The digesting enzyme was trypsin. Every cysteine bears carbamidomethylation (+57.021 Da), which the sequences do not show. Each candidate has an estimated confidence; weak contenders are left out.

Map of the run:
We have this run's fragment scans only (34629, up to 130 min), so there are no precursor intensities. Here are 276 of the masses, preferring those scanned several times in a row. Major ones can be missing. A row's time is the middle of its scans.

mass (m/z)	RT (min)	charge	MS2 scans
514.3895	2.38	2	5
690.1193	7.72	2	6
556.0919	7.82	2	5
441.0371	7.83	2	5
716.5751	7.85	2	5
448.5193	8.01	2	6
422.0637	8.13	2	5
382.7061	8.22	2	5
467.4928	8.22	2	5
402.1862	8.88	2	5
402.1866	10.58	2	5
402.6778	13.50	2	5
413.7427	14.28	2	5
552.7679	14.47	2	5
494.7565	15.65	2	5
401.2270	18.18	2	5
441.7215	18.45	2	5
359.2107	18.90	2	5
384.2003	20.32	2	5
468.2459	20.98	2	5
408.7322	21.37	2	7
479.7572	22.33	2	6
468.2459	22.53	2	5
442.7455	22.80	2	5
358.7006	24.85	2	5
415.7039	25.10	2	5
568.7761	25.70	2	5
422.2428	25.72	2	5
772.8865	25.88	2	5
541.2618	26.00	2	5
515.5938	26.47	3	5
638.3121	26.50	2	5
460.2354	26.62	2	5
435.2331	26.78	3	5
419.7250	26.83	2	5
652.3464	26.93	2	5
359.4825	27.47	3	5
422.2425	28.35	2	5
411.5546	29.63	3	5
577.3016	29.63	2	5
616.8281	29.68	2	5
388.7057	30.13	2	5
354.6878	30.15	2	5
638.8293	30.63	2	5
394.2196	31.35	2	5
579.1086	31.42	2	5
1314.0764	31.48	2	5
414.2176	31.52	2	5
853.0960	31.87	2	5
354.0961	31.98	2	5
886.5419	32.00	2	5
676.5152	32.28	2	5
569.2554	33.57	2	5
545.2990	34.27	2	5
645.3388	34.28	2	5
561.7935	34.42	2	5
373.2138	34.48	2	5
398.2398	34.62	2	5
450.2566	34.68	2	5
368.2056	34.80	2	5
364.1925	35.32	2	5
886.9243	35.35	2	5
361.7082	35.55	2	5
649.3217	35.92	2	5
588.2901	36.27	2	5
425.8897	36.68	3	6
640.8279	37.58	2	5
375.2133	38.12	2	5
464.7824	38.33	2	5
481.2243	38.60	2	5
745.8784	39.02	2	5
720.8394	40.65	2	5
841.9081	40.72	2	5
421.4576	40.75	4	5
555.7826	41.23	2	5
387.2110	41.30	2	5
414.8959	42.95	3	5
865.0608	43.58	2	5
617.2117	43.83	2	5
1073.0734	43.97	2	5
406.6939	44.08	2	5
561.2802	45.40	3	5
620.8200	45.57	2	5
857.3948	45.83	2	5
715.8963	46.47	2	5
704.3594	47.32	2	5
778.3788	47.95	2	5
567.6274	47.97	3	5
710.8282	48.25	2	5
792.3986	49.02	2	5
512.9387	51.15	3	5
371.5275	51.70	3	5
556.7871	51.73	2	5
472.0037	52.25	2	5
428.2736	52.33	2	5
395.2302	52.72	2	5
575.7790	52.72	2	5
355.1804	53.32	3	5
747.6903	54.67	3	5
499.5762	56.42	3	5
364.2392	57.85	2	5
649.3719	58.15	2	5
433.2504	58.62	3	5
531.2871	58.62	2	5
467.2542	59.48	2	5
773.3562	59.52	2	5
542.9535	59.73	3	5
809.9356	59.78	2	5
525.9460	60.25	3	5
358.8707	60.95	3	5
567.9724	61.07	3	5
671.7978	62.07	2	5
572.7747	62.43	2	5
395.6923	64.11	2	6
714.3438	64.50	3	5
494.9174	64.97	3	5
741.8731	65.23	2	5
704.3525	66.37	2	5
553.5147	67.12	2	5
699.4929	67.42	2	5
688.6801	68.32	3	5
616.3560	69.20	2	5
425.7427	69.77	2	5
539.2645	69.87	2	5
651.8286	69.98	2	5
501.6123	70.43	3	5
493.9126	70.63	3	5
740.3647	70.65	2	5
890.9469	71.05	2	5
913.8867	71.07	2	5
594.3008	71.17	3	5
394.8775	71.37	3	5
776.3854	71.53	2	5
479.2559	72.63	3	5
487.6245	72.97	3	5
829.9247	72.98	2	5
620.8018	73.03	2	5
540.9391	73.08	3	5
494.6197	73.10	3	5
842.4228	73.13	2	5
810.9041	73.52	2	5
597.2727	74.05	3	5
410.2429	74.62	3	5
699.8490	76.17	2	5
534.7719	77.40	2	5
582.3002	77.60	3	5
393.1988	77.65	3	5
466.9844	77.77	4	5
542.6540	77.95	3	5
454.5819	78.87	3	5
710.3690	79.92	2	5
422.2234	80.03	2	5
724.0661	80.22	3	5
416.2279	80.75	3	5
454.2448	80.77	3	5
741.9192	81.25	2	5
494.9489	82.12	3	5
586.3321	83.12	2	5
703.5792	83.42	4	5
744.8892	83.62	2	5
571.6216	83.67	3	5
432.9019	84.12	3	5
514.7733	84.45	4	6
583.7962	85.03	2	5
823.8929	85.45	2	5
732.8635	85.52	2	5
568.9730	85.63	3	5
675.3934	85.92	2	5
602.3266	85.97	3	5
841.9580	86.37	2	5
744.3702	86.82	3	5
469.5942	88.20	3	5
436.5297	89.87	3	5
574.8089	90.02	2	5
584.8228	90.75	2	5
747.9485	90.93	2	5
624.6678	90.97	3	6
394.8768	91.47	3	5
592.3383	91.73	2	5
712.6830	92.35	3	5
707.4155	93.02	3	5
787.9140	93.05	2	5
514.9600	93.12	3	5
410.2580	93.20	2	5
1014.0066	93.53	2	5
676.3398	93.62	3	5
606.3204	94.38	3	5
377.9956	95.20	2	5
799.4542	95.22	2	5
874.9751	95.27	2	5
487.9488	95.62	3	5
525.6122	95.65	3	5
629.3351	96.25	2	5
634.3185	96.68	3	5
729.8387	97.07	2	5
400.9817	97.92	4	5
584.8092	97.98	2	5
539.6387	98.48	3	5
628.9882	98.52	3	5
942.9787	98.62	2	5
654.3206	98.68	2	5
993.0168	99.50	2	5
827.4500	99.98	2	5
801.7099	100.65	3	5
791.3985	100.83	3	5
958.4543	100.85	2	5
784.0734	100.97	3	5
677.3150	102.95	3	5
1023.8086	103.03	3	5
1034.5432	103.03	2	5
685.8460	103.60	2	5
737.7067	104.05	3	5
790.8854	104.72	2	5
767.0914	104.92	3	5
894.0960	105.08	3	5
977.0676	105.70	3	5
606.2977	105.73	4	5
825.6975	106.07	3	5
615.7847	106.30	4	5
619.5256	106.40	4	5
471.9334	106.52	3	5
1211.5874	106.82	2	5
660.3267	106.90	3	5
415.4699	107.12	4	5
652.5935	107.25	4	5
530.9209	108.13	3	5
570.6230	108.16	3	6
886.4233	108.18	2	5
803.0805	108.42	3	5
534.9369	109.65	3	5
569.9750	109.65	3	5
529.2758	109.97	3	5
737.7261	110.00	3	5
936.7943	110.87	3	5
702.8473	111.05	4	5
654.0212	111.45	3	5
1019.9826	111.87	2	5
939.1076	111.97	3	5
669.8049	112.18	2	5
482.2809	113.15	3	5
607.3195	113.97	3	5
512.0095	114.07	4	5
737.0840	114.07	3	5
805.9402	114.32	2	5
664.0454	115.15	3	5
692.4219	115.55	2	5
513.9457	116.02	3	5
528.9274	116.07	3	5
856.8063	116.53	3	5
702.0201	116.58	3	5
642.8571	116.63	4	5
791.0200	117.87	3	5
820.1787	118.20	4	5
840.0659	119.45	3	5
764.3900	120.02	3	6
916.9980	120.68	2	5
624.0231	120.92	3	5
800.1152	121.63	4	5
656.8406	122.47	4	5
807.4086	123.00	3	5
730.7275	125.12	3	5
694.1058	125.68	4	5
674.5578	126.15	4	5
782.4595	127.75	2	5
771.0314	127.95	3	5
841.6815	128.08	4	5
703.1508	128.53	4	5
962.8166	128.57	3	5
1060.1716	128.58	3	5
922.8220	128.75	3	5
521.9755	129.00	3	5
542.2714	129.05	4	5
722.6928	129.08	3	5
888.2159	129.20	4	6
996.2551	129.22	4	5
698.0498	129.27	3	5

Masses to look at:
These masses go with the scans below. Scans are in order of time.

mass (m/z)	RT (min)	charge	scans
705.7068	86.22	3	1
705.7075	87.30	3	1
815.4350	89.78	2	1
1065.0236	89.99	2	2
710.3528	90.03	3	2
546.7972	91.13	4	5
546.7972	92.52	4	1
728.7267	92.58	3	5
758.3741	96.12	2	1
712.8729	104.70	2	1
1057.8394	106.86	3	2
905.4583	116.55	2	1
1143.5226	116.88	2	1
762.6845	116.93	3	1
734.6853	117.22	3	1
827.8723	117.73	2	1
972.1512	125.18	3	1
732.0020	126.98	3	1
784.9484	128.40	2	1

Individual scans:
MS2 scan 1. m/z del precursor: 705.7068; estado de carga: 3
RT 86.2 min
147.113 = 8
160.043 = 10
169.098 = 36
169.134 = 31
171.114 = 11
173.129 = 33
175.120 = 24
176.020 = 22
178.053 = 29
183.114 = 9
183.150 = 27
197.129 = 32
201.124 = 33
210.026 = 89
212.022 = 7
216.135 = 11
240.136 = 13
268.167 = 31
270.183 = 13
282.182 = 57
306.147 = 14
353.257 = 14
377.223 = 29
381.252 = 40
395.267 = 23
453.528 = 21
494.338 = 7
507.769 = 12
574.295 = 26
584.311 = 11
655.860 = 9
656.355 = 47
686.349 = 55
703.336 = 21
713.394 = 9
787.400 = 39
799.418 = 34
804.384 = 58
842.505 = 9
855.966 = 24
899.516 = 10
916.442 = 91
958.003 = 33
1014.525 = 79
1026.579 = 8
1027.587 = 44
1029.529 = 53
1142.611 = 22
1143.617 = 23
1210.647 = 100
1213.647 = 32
What each peak is:
y1: 175.120
y5: 574.295
y6: 703.336
y7: 804.384
y9: 1014.525
y9²⁺: 507.769
y11: 1210.647
y13²⁺: 713.394
y15²⁺: 799.418
y16²⁺: 855.966
y18²⁺: 958.003
b2: 201.124
b2-H2O: 183.114
b3-H2O: 240.136
a2: 173.129
int. TGF: 306.147
First choice: VTGFLGDSKPVPITEAEAQR (0.99)
Another precursor seems to contribute: VPALIETPEDVAR/2 at m/z 705.39, with b2 197.129, b3 268.167, b4 381.252, b5 494.338, y6 686.349, y7 787.400, y8 916.442, y9 1029.529, y10 1142.611, y11 1213.647

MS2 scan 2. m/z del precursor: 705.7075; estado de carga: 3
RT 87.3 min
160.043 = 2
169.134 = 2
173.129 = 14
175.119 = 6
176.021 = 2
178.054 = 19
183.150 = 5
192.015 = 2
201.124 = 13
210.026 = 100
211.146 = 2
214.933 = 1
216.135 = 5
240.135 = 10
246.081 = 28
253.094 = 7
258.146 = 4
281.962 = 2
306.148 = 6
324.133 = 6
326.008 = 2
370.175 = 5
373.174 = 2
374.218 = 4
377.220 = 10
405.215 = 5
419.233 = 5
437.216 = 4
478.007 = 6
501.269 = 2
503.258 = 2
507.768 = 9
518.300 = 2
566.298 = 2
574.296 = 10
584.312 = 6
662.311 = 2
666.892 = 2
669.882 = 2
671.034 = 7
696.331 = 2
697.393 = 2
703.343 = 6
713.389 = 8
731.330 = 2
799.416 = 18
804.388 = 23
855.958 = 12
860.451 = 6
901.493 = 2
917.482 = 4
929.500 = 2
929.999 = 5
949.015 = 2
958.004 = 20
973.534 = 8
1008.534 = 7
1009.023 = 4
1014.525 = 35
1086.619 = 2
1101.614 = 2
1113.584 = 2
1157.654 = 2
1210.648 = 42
The same precursor as scan 1. The peaks in common include scan 1's y7, y9, y9²⁺, y11, y13²⁺, y15²⁺, y16²⁺ and y18²⁺.
What each peak is:
y1: 175.119
y3: 374.218
y4: 503.258
y5: 574.296
y6: 703.343
y7: 804.388
y8: 917.482
y9: 1014.525
y9²⁺: 507.768
y10: 1113.584
y11: 1210.648
y12²⁺: 669.882
y13²⁺: 713.389
y15²⁺: 799.416
y16²⁺: 855.958
y17²⁺: 929.500
y18²⁺: 958.004
y19²⁺: 1008.534
b2: 201.124
b3: 258.146
b4: 405.215
b5: 518.300
b11: 1101.614
b3-H2O: 240.135
a2: 173.129
a4: 377.220
int. PI-CO: 183.150
int. PI: 211.146
int. SK: 216.135
int. TGF: 306.148
int. LGDS: 373.174
int. TGFL: 419.233
First choice: VTGFLGDSKPVPITEAEAQR (0.99)

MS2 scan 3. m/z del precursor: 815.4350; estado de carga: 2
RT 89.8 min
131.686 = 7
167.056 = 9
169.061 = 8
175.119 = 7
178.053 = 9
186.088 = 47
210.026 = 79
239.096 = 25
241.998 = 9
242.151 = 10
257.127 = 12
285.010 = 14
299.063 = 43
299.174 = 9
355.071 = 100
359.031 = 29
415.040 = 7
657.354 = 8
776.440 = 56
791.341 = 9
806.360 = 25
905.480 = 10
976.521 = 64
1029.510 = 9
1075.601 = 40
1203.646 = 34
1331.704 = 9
What each peak is:
y1: 175.119
y6: 776.440
y7: 905.480
y8: 976.521
y10: 1203.646
y11: 1331.704
b2: 186.088
b3: 299.174
y11-H2O²⁺: 657.354
b2-NH3: 169.061
First choice: GQIQQVAEPIDLYR (0.99)

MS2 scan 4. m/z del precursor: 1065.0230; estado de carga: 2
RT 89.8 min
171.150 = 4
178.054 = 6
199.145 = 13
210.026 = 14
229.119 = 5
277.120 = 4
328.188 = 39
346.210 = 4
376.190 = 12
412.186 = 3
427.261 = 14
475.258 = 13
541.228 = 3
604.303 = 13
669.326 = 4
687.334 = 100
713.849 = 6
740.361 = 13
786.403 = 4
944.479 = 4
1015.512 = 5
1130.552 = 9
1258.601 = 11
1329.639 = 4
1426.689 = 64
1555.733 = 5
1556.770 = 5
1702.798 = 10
What each peak is:
y3: 346.210
y6: 687.334
y7: 786.403
y9: 944.479
y10: 1015.512
y13: 1258.601
y14: 1329.639
y15: 1426.689
y15²⁺: 713.849
y16: 1555.733
y17: 1702.798
b2: 199.145
b3: 328.188
b4: 427.261
y6-H2O: 669.326
a2: 171.150
int. VE: 229.119
int. FE: 277.120
int. EVF: 376.190
int. PAGAD: 412.186
int. VEVF: 475.258
int. PEDAQ: 541.228
First choice: VVEVFEPAGADASAVPEDAQK (0.99)

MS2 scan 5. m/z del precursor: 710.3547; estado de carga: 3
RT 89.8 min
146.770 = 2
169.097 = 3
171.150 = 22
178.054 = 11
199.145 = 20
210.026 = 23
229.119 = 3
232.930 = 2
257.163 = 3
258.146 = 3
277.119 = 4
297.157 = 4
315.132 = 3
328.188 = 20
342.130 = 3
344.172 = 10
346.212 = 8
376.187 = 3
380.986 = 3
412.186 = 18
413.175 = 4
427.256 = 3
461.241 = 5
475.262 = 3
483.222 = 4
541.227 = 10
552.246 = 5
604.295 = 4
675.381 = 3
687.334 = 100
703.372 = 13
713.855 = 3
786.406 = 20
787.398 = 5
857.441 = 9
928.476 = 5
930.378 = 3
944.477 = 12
Same neutral mass as scan 4, at another charge and at about the same time. Shared peaks include scan 4's b2, b3, b4, y3, y6, y7, y9 and y15²⁺.
What each peak is:
y3: 346.212
y4: 461.241
y6: 687.334
y6²⁺: 344.172
y7: 786.406
y8: 857.441
y9: 944.477
y15²⁺: 713.855
b2: 199.145
b3: 328.188
b4: 427.256
b6: 703.372
b9: 928.476
y2-H2O: 257.163
y2-NH3: 258.146
a2: 171.150
a6: 675.381
int. PA: 169.097
int. VE: 229.119
int. FE: 277.119
int. PAGA: 297.157
int. DAQ: 315.132
int. PED: 342.130
int. EVF: 376.187
int. PAGAD: 412.186
int. VEVF: 475.262
int. PAGADA: 483.222
int. PEDAQ: 541.227
First choice: VVEVFEPAGADASAVPEDAQK (0.99)

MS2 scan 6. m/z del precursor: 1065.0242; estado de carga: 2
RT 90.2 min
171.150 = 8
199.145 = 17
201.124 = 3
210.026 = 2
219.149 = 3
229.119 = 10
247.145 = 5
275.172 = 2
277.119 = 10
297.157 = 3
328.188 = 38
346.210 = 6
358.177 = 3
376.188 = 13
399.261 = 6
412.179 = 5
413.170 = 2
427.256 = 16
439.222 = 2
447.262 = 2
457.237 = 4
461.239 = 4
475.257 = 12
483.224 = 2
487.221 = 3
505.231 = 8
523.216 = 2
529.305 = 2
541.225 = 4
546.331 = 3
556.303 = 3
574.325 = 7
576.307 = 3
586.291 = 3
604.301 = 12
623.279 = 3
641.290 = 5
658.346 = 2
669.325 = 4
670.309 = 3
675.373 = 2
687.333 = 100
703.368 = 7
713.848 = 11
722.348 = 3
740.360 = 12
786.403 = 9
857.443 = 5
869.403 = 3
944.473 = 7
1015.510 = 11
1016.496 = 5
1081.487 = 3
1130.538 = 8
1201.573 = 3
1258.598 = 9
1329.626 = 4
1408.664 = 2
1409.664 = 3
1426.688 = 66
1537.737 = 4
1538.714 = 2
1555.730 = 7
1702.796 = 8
Same precursor as scan 4 and at about the same time. Recurring here: scan 4's y9, y10, y13, y14, y15, y15²⁺, y16 and y17.
What each peak is:
y2: 275.172
y3: 346.210
y4: 461.239
y6: 687.333
y7: 786.403
y8: 857.443
y9: 944.473
y10: 1015.510
y11: 1130.538
y12: 1201.573
y13: 1258.598
y14: 1329.626
y15: 1426.688
y15²⁺: 713.848
y16: 1555.730
y17: 1702.796
b2: 199.145
b3: 328.188
b4: 427.256
b5: 574.325
b6: 703.368
y6-H2O: 669.325
y6-NH3: 670.309
y15-H2O: 1408.664
y15-NH3: 1409.664
y16-NH3: 1538.714
a2: 171.150
a4: 399.261
a5: 546.331
a6: 675.373
int. VE-CO: 201.124
int. VF-CO: 219.149
int. VE: 229.119
int. VF: 247.145
int. FE: 277.119
int. PAGA: 297.157
int. EVF-H2O: 358.177
int. EVF: 376.188
int. PEDA: 413.170
int. VEVF: 475.257
int. PAGADA: 483.224
int. EVFE: 505.231
int. PEDAQ: 541.225
First choice: VVEVFEPAGADASAVPEDAQK (0.99)

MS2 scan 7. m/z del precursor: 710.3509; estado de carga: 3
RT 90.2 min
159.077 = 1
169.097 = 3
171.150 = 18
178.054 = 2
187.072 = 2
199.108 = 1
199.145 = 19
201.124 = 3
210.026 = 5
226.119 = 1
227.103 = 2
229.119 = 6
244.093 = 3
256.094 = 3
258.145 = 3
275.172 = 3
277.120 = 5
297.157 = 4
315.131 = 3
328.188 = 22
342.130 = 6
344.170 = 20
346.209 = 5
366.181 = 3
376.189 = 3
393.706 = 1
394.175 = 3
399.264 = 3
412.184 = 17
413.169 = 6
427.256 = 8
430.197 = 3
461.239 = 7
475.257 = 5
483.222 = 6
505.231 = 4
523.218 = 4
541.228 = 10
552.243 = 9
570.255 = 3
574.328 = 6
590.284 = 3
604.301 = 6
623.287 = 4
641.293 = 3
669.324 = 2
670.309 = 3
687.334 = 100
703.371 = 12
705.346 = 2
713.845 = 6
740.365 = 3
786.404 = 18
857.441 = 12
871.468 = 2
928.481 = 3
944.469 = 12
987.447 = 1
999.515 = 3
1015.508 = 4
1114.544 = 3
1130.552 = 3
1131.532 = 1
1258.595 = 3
Same neutral mass as scan 4, at another charge and at about the same time. The peaks in common include scan 4's b4, y3, y6, y7, y9, y10, y13 and y15²⁺.
What each peak is:
y2: 275.172
y3: 346.209
y4: 461.239
y5: 590.284
y6: 687.334
y6²⁺: 344.170
y7: 786.404
y7²⁺: 393.706
y8: 857.441
y9: 944.469
y10: 1015.508
y13: 1258.595
y15²⁺: 713.845
b2: 199.145
b3: 328.188
b4: 427.256
b5: 574.328
b6: 703.371
b8: 871.468
b9: 928.481
b10: 999.515
b11: 1114.544
y2-NH3: 258.145
y6-H2O: 669.324
y6-NH3: 670.309
a2: 171.150
a4: 399.264
int. AS: 159.077
int. PA: 169.097
int. AD: 187.072
int. EP-CO: 199.108
int. VE-CO: 201.124
int. PAG: 226.119
int. EP: 227.103
int. VE: 229.119
int. GAD: 244.093
int. FE: 277.120
int. PAGA: 297.157
int. DAQ: 315.131
int. PED: 342.130
int. EVF: 376.189
int. PAGAD: 412.184
int. PEDA: 413.169
int. VEVF: 475.257
int. PAGADA: 483.222
int. EVFE: 505.231
int. PEDAQ: 541.228
First choice: VVEVFEPAGADASAVPEDAQK (0.99)

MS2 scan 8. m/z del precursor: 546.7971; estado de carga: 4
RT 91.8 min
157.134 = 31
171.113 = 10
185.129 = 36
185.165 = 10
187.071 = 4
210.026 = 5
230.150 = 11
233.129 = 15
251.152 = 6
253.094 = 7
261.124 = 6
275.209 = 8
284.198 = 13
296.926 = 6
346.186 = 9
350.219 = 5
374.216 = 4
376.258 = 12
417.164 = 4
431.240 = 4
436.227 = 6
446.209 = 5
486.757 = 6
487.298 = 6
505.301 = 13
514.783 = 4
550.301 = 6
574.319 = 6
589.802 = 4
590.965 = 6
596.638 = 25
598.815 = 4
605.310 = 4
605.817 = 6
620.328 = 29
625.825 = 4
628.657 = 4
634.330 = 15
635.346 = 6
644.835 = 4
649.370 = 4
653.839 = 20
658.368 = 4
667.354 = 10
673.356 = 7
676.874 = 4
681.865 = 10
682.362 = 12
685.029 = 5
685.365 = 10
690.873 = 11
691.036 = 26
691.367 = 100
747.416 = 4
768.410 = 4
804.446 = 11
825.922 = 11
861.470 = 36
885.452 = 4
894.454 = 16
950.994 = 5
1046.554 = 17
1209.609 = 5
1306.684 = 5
What each peak is:
y2: 275.209
y3: 376.258
y4: 505.301
y5: 620.328
y6: 691.367
y6²⁺: 346.186
y7: 804.446
y8: 861.470
y8²⁺: 431.240
y10: 1046.554
y11: 1209.609
y11²⁺: 605.310
y12: 1306.684
y12²⁺: 653.839
y12³⁺: 436.227
y14²⁺: 768.410
y15²⁺: 825.922
y16²⁺: 894.454
y16³⁺: 596.638
y17²⁺: 950.994
y17³⁺: 634.330
y18³⁺: 667.354
y19³⁺: 691.036
b2: 185.129
b3: 284.198
b6: 649.370
b13²⁺: 690.873
b14²⁺: 747.416
y6-H2O: 673.356
y9-NH3²⁺: 486.757
y12-H2O²⁺: 644.835
y16-H2O²⁺: 885.452
b13-H2O²⁺: 681.865
b13-NH3²⁺: 682.362
a2: 157.134
int. AV: 171.113
int. AD: 187.071
int. KT: 230.150
int. PY-CO: 233.129
int. IH: 251.152
int. HD: 253.094
int. PY: 261.124
int. VIH: 350.219
int. ADET: 417.164
y11²⁺ 13C: 605.817
First choice: IAVIHDKTPYGQGLADETKK (0.95)

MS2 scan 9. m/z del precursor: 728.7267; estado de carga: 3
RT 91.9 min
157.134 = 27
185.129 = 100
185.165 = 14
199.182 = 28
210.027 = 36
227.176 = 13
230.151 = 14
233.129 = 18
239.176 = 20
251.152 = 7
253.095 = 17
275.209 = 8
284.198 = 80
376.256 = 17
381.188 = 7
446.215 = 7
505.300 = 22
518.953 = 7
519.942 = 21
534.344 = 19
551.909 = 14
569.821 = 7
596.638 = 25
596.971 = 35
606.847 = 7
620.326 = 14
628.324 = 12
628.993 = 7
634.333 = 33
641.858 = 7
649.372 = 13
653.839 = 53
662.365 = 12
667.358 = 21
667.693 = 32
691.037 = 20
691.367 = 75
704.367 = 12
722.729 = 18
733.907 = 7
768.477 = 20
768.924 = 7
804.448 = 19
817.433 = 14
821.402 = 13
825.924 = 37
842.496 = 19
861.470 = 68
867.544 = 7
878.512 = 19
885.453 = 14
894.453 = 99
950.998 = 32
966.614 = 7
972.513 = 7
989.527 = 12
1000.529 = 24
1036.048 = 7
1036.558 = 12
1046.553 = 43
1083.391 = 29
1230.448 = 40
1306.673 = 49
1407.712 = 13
Same neutral mass as scan 8, in a different charge state and at about the same time. Shared peaks include that scan's y12, y12²⁺, y15²⁺, y16²⁺, y17²⁺, y17³⁺, y18³⁺ and y19³⁺.
What each peak is:
y2: 275.209
y3: 376.256
y4: 505.300
y5: 620.326
y6: 691.367
y7: 804.448
y8: 861.470
y9: 989.527
y10: 1046.553
y12: 1306.673
y12²⁺: 653.839
y13: 1407.712
y13²⁺: 704.367
y15²⁺: 825.924
y16²⁺: 894.453
y17²⁺: 950.998
y17³⁺: 634.333
y18²⁺: 1000.529
y18³⁺: 667.358
y19²⁺: 1036.048
y19³⁺: 691.037
b2: 185.129
b3: 284.198
b5: 534.344
b6: 649.372
b8: 878.512
b10²⁺: 569.821
b12²⁺: 662.365
y9-NH3: 972.513
y16-H2O²⁺: 885.453
a2: 157.134
parent-H2O³⁺: 722.729
int. KT: 230.151
int. IH: 251.152
int. HD: 253.095
int. HDK: 381.188
y18³⁺ 13C: 667.693
y19²⁺ 13C: 1036.558
First choice: IAVIHDKTPYGQGLADETKK (0.99)

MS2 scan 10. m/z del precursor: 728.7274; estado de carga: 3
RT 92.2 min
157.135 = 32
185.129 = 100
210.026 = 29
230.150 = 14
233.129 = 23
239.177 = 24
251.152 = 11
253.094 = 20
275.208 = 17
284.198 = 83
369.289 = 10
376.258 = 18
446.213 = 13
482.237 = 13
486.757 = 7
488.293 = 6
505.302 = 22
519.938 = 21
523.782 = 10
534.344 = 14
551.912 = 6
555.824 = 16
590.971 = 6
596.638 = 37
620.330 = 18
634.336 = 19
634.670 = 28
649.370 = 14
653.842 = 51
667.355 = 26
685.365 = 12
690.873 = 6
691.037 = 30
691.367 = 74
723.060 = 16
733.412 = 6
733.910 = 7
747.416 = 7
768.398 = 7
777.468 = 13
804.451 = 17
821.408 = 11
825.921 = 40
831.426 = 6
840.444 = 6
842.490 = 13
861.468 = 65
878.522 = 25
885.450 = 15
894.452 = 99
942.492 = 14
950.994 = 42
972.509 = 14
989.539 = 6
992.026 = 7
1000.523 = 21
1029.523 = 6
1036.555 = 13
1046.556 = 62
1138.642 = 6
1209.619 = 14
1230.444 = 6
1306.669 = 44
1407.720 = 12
The same neutral mass as scan 8, in a different charge state and at about the same time. Recurring here: that scan's y12²⁺, y14²⁺, y15²⁺, y16²⁺, y17²⁺, y17³⁺, y18³⁺ and y19³⁺.
What each peak is:
y2: 275.208
y3: 376.258
y4: 505.302
y5: 620.330
y6: 691.367
y7: 804.451
y8: 861.468
y9: 989.539
y10: 1046.556
y10²⁺: 523.782
y11: 1209.619
y12: 1306.669
y12²⁺: 653.842
y13: 1407.720
y14²⁺: 768.398
y15²⁺: 825.921
y16²⁺: 894.452
y17²⁺: 950.994
y17³⁺: 634.336
y18²⁺: 1000.523
y18³⁺: 667.355
y19³⁺: 691.037
b2: 185.129
b3: 284.198
b5: 534.344
b6: 649.370
b7: 777.468
b8: 878.522
b9²⁺: 488.293
b10: 1138.642
b13²⁺: 690.873
b14²⁺: 747.416
b16²⁺: 840.444
y9-NH3: 972.509
y9-NH3²⁺: 486.757
y10-NH3: 1029.523
y16-H2O²⁺: 885.450
y17-NH3²⁺: 942.492
y18-NH3²⁺: 992.026
a2: 157.135
parent-NH3³⁺: 723.060
int. KT: 230.150
int. IH: 251.152
int. HD: 253.094
int. HDKT: 482.237
y17³⁺ 13C: 634.670
First choice: IAVIHDKTPYGQGLADETKK (0.99)

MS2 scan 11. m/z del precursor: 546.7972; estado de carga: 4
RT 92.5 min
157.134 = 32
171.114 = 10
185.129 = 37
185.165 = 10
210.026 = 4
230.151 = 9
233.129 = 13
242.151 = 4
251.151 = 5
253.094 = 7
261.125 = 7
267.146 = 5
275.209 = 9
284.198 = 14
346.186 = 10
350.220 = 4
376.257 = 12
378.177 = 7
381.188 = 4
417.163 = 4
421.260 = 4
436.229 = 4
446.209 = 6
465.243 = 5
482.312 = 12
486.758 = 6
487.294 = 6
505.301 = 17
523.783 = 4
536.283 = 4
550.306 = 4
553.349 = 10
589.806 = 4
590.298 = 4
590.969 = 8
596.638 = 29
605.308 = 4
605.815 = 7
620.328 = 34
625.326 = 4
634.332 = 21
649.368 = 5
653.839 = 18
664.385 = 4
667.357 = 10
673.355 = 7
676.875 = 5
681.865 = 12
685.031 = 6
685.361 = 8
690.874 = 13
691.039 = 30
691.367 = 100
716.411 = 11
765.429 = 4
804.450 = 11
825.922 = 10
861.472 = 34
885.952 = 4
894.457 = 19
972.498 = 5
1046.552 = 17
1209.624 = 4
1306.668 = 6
Same precursor as scan 8. Recurring here: scan 8's y12²⁺, y12³⁺, y15²⁺, y16²⁺, y16³⁺, y17³⁺, y18³⁺ and y19³⁺.
What each peak is:
y2: 275.209
y3: 376.257
y4: 505.301
y5: 620.328
y6: 691.367
y6²⁺: 346.186
y7: 804.450
y8: 861.472
y10: 1046.552
y10²⁺: 523.783
y11: 1209.624
y11²⁺: 605.308
y12: 1306.668
y12²⁺: 653.839
y12³⁺: 436.229
y15²⁺: 825.922
y16²⁺: 894.457
y16³⁺: 596.638
y17³⁺: 634.332
y18³⁺: 667.357
y19³⁺: 691.039
b2: 185.129
b3: 284.198
b6: 649.368
b13²⁺: 690.874
y4-H2O: 487.294
y6-H2O: 673.355
y9-NH3: 972.498
y9-NH3²⁺: 486.758
b13-H2O²⁺: 681.865
a2: 157.134
int. AV: 171.114
int. KT: 230.151
int. PY-CO: 233.129
int. GLA: 242.151
int. IH: 251.151
int. HD: 253.094
int. PY: 261.125
int. VIH: 350.220
int. HDK: 381.188
int. ADET: 417.163
int. AVIH: 421.260
int. PYGQ: 446.209
First choice: IAVIHDKTPYGQGLADETKK (0.95); alternatively VAIIHDKTPYGQGLADETKK (0.05)

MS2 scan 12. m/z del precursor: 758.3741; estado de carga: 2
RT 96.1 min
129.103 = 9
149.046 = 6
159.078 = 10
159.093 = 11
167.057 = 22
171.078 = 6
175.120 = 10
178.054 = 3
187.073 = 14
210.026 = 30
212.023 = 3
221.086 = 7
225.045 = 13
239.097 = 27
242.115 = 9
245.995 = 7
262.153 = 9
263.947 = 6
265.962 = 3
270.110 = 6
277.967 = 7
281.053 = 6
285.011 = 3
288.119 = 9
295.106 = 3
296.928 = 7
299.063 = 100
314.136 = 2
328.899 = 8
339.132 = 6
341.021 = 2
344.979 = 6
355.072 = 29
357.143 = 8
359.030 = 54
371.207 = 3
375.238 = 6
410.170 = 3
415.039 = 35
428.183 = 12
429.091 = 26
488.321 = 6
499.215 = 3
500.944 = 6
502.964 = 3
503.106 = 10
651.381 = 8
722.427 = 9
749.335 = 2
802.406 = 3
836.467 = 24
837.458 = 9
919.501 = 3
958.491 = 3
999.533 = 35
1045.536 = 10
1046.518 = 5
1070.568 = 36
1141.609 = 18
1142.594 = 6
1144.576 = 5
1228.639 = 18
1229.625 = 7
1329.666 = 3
What each peak is:
y1: 175.120
y2: 262.153
y3: 375.238
y4: 488.321
y5: 651.381
y6: 722.427
y7: 836.467
y8: 999.533
y9: 1070.568
y10: 1141.609
y11: 1228.639
b2: 187.073
b3: 288.119
b3-H2O: 270.110
b4-H2O: 357.143
b5-H2O: 428.183
b6-H2O: 499.215
a2: 159.078
First choice: DATSAAYNAYLLSR (0.99)

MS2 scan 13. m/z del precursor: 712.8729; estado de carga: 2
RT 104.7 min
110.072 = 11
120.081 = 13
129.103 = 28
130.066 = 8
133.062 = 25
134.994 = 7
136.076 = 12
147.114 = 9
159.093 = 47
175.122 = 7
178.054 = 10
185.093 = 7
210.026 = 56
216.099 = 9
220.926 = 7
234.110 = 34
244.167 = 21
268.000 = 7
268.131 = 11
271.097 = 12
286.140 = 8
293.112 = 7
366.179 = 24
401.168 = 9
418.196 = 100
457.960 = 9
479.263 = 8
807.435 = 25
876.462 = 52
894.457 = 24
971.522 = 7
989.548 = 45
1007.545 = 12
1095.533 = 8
What each peak is:
y1: 133.062
y2: 234.110
y4: 418.196
b3: 366.179
b4: 479.263
b8: 807.435
b9: 894.457
b10: 1007.545
y2-H2O: 216.099
y4-NH3: 401.168
b9-H2O: 876.462
b10-H2O: 989.548
int. PS: 185.093
int. PST-H2O: 268.131
int. PST: 286.140
imm. H: 110.072
First choice: DLHIGGTLSIPSTN (0.99)

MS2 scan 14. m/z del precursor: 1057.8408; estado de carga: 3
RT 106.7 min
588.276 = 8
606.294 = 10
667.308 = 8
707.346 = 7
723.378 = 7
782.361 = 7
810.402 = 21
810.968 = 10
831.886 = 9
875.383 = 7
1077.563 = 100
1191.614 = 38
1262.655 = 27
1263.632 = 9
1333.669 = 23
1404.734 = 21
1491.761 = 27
What each peak is:
y6: 723.378
y7: 810.402
y10: 1077.563
y11: 1191.614
y12: 1262.655
y13: 1333.669
y14: 1404.734
y15: 1491.761
b6: 606.294
b7: 707.346
b6-H2O: 588.276
b9-H2O: 875.383
First choice: TASFQATGEGGSASVETVSAAANPGLSSFVENK (0.90)

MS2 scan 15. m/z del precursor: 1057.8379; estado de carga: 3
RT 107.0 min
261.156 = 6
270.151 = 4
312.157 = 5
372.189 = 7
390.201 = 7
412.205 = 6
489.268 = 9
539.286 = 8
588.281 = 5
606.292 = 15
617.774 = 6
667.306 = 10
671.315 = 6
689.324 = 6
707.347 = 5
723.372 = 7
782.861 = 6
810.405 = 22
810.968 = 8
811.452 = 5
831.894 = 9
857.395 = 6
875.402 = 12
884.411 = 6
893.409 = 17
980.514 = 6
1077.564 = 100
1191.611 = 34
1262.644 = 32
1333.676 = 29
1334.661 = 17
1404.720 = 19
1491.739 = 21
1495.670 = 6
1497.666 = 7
Same precursor as scan 14 and at about the same time. Recurring here: scan 14's y6, y7, y10, y11, y12, y13, y14 and y15.
What each peak is:
y2: 261.156
y3: 390.201
y4: 489.268
y6: 723.372
y7: 810.405
y9: 980.514
y10: 1077.564
y10²⁺: 539.286
y11: 1191.611
y12: 1262.644
y13: 1333.676
y14: 1404.720
y15: 1491.739
b6: 606.292
b7: 707.347
b9: 893.409
y3-H2O: 372.189
b6-H2O: 588.281
b7-H2O: 689.324
b9-H2O: 875.402
First choice: TASFQATGEGGSASVETVSAAANPGLSSFVENK (0.90)

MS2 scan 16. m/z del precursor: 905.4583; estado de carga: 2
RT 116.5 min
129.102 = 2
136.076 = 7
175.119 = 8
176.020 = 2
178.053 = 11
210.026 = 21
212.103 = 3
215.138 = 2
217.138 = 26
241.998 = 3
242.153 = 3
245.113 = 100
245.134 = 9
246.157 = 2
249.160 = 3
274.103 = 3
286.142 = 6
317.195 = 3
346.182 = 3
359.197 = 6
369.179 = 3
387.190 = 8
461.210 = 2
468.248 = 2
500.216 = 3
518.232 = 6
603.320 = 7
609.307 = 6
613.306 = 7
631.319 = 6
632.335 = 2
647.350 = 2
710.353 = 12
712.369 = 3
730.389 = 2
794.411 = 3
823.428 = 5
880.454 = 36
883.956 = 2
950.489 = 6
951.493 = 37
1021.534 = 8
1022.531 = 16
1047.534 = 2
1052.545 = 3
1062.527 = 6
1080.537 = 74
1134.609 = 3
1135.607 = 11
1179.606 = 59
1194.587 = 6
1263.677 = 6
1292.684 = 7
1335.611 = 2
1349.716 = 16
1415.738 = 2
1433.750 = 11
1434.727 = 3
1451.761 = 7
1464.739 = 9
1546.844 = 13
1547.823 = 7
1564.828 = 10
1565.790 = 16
What each peak is:
y1: 175.119
y2: 246.157
y3: 317.195
y5: 609.307
y6: 710.353
y7: 823.428
y8: 880.454
y9: 951.493
y10: 1080.537
y11: 1179.606
y12: 1292.684
y13: 1349.716
y14: 1464.739
y15: 1565.790
b2: 245.134
b3: 346.182
b4: 461.210
b5: 518.232
b6: 631.319
b7: 730.389
y10-H2O: 1062.527
b5-H2O: 500.216
b6-H2O: 613.306
b7-H2O: 712.369
a2: 217.138
a6: 603.320
int. LT: 215.138
int. AGL: 242.153
int. TDG: 274.103
int. DGL: 286.142
int. LTDG: 387.190
imm. Y: 136.076
First choice: MLTDGLVEAGLTYEAAR (0.99)

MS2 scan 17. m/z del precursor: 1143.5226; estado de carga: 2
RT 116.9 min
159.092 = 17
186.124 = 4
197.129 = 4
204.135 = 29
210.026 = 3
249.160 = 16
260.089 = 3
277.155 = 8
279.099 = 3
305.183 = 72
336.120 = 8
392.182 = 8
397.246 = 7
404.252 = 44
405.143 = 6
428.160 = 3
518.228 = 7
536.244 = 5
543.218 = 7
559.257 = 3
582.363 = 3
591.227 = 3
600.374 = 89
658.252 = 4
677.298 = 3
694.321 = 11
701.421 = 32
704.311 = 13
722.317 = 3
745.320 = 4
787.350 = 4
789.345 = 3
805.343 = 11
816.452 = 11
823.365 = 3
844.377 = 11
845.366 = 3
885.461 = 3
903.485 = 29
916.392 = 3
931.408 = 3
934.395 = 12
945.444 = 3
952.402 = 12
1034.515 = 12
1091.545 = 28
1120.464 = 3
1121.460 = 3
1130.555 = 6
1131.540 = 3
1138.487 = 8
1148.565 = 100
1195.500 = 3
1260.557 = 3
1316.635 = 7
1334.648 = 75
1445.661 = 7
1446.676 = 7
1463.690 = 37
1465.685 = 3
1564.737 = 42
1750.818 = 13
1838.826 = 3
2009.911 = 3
What each peak is:
y2: 204.135
y3: 305.183
y4: 404.252
y6: 600.374
y7: 701.421
y8: 816.452
y9: 903.485
y10: 1034.515
y11: 1091.545
y12: 1148.565
y13: 1334.648
y14: 1463.690
y15: 1564.737
y16: 1750.818
y19: 2009.911
b2: 277.155
b3: 392.182
b6: 722.317
b7: 823.365
b8: 952.402
b9: 1138.487
b10: 1195.500
y2-H2O: 186.124
y6-H2O: 582.363
y12-H2O: 1130.555
y12-NH3: 1131.540
y13-H2O: 1316.635
b5-H2O: 518.228
b6-H2O: 704.311
b8-H2O: 934.395
a2: 249.160
a6: 694.321
int. PV: 197.129
int. DGS: 260.089
int. YD: 279.099
int. YDG: 336.120
int. TPVV: 397.246
imm. W: 159.092
First choice: LYDGSWTEWGGMSDTPVVTGK (0.99)

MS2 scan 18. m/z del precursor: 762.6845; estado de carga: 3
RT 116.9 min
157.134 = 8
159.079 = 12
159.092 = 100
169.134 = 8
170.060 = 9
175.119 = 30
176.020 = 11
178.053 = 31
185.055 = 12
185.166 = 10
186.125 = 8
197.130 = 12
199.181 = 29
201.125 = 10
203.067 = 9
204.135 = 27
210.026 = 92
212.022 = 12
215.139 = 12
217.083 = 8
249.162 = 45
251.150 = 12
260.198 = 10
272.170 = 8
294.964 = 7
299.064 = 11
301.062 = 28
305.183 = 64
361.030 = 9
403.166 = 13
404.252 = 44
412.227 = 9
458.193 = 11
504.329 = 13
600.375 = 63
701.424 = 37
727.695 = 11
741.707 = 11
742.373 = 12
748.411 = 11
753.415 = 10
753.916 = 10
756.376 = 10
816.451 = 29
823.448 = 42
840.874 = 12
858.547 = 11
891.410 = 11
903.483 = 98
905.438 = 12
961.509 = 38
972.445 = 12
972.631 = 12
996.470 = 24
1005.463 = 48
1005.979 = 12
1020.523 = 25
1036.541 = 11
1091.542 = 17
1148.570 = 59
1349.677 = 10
Same neutral mass as scan 17, at another charge and at about the same time. Recurring here: scan 17's y3, y4, y6, y7, y8, y9, y11 and y12.
What each peak is:
y2: 204.135
y3: 305.183
y4: 404.252
y6: 600.375
y7: 701.424
y8: 816.451
y9: 903.483
y11: 1091.542
y12: 1148.570
y19²⁺: 1005.463
y2-H2O: 186.125
a2: 249.162
int. PV-CO: 169.134
int. SD-H2O: 185.055
int. PV: 197.130
int. VT: 201.125
int. SD: 203.067
int. DT: 217.083
imm. W: 159.092
First choice: LYDGSWTEWGGMSDTPVVTGK (0.99)

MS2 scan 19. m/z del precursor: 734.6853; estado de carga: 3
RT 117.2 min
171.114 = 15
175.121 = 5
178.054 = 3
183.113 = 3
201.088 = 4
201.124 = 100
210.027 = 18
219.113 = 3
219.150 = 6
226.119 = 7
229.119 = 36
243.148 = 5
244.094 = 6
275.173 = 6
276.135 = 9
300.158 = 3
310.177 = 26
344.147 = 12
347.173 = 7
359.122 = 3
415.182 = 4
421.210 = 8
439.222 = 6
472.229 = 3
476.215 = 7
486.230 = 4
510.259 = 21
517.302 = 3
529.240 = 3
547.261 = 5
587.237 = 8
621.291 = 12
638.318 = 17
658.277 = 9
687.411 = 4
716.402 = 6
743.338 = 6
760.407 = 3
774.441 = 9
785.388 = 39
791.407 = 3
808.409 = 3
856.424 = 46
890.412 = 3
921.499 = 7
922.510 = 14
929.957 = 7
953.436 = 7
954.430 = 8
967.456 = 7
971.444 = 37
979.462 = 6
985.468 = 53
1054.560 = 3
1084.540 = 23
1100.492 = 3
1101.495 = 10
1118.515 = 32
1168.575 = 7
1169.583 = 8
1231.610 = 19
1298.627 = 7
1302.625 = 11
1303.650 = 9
What each peak is:
y2: 310.177
y3: 439.222
y4: 510.259
y5: 638.318
y6: 785.388
y7: 856.424
y8: 985.468
y9: 1084.540
y10: 1231.610
y11: 1302.625
y14²⁺: 808.409
y16²⁺: 929.957
b2: 229.119
b3: 344.147
b5: 587.237
b6: 658.277
b9: 971.444
b9²⁺: 486.230
b10: 1118.515
y3-H2O: 421.210
y5-NH3: 621.291
y8-H2O: 967.456
b9-H2O: 953.436
b9-NH3: 954.430
b10-H2O: 1100.492
b10-NH3: 1101.495
a2: 201.124
int. EA: 201.088
int. AF: 219.113
int. NK: 243.148
int. NE: 244.094
int. FQ: 276.135
int. AFQ: 347.173
int. DNE: 359.122
int. EAFQ: 476.215
First choice: DLDNEANKAFVEAFQAEYK (0.99)
Another precursor seems to contribute: AVEDMFSGIIEGAK/2 at m/z 733.86, with b2 171.114, y3 275.173, b3 300.158, b4 415.182, y5 517.302, y7 687.411, y8 774.441

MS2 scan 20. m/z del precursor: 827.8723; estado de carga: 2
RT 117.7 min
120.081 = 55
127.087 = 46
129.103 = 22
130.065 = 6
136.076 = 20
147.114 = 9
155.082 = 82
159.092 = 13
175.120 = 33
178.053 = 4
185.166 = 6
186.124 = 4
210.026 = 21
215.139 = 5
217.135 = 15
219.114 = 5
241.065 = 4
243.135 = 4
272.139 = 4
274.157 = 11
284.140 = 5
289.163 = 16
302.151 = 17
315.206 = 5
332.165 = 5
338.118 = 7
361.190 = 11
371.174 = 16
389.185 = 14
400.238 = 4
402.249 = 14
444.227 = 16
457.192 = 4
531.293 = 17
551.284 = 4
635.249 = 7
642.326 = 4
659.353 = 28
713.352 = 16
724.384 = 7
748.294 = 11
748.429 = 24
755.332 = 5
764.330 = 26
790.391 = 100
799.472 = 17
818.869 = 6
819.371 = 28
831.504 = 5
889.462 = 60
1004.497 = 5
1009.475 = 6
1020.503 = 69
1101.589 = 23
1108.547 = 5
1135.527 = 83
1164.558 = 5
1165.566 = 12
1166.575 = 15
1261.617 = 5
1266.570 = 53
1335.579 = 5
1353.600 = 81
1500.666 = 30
What each peak is:
y1: 175.120
y2: 289.163
y3: 402.249
y4: 531.293
y5: 659.353
y6: 790.391
y7: 889.462
y8: 1020.503
y9: 1135.527
y10: 1266.570
y11: 1353.600
y12: 1500.666
b2: 155.082
b3: 302.151
b4: 389.185
b6: 635.249
y2-NH3: 272.139
y5-NH3: 642.326
y11-H2O: 1335.579
b3-H2O: 284.140
b4-H2O: 371.174
a2: 127.087
a3: 274.157
a4: 361.190
parent-H2O²⁺: 818.869
parent-NH3²⁺: 819.371
int. EI-CO: 215.139
int. EI: 243.135
int. PFS: 332.165
imm. F: 120.081
First choice: GPFSMDMVMQEINR (0.99)

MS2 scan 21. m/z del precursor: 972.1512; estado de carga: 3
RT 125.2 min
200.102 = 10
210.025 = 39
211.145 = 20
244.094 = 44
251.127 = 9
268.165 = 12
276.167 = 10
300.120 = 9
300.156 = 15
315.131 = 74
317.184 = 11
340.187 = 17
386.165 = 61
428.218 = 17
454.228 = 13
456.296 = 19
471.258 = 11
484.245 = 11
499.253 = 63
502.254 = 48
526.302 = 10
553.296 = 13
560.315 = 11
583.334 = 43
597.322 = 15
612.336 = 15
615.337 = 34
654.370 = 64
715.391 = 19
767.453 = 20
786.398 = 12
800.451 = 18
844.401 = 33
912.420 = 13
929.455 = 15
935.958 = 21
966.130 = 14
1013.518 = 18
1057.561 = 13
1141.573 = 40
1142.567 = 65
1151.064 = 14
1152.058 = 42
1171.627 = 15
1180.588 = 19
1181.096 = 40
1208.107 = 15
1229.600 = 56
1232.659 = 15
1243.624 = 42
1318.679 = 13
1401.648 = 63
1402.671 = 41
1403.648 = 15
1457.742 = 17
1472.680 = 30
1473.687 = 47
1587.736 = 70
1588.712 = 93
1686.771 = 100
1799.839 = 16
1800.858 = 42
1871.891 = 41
What each peak is:
y2: 276.167
y4: 526.302
y5: 583.334
y6: 654.370
y7: 767.453
y9: 1013.518
y10: 1142.567
y11: 1229.600
y13: 1401.648
y14: 1472.680
y15: 1587.736
y16: 1686.771
y17: 1799.839
y18²⁺: 935.958
y22²⁺: 1151.064
b3: 300.156
b4: 428.218
b5: 499.253
b6: 612.336
b9: 929.455
b9-NH3: 912.420
a5: 471.258
int. DAG: 244.094
int. ADQ: 315.131
int. ADQA: 386.165
y14 13C: 1473.687
First choice: IADQAITDTLAIVDAGDSEMDIAGHLTR as its M+2 isotope (0.99)

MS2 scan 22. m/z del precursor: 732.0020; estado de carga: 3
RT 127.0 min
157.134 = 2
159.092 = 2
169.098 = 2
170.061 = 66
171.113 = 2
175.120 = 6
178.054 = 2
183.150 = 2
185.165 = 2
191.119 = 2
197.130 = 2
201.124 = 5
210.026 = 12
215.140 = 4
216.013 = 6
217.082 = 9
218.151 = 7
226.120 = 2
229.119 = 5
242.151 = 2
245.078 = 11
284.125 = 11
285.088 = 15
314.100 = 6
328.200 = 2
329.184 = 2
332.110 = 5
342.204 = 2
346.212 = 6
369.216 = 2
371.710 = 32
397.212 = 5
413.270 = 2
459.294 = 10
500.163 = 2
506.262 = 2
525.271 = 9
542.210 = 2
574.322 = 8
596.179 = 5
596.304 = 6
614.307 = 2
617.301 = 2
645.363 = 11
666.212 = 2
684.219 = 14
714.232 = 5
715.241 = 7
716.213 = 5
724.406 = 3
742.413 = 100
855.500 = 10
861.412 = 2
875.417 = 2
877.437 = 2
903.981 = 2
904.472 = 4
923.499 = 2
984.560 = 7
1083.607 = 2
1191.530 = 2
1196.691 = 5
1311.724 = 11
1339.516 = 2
What each peak is: -
First choice: not identified

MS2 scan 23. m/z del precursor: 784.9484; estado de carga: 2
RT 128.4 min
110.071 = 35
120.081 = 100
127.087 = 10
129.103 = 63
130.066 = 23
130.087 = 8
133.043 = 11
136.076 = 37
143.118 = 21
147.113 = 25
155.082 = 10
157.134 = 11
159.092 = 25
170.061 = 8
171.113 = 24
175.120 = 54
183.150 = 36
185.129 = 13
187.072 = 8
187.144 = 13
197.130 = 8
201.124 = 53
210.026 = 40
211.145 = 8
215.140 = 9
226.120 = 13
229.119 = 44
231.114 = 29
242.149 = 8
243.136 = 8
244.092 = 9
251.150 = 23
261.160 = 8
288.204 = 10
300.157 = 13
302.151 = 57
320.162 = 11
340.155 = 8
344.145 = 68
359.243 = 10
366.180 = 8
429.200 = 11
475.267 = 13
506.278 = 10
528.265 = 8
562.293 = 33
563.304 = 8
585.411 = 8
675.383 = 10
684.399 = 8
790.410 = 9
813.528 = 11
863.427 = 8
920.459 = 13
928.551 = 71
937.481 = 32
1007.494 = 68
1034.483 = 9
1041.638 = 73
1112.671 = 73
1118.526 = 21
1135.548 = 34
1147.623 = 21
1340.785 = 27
What each peak is:
y1: 175.120
y2: 288.204
y3: 359.243
y5: 585.411
y7: 813.528
y8: 928.551
y9: 1041.638
y10: 1112.671
y12: 1340.785
b2: 229.119
b3: 344.145
b5: 528.265
a2: 201.124
int. DLA: 300.157
int. EDLA: 429.200
First choice: VEDLAIDDLLLALR (0.99)

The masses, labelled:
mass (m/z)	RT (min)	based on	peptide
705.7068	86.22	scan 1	VTGFLGDSKPVPITEAEAQR
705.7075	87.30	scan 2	VTGFLGDSKPVPITEAEAQR
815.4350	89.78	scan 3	GQIQQVAEPIDLYR
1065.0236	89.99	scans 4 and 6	VVEVFEPAGADASAVPEDAQK
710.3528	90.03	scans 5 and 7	VVEVFEPAGADASAVPEDAQK
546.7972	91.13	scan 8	IAVIHDKTPYGQGLADETKK
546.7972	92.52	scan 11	IAVIHDKTPYGQGLADETKK
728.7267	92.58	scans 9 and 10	IAVIHDKTPYGQGLADETKK
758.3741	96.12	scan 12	DATSAAYNAYLLSR
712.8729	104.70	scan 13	DLHIGGTLSIPSTN
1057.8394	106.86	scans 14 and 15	TASFQATGEGGSASVETVSAAANPGLSSFVENK
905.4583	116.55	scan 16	MLTDGLVEAGLTYEAAR
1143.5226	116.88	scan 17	LYDGSWTEWGGMSDTPVVTGK
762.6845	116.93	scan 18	LYDGSWTEWGGMSDTPVVTGK
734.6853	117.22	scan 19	DLDNEANKAFVEAFQAEYK
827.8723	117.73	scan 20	GPFSMDMVMQEINR
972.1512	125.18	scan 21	IADQAITDTLAIVDAGDSEMDIAGHLTR as its M+2 isotope
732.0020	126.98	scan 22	unknown
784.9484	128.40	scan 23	VEDLAIDDLLLALR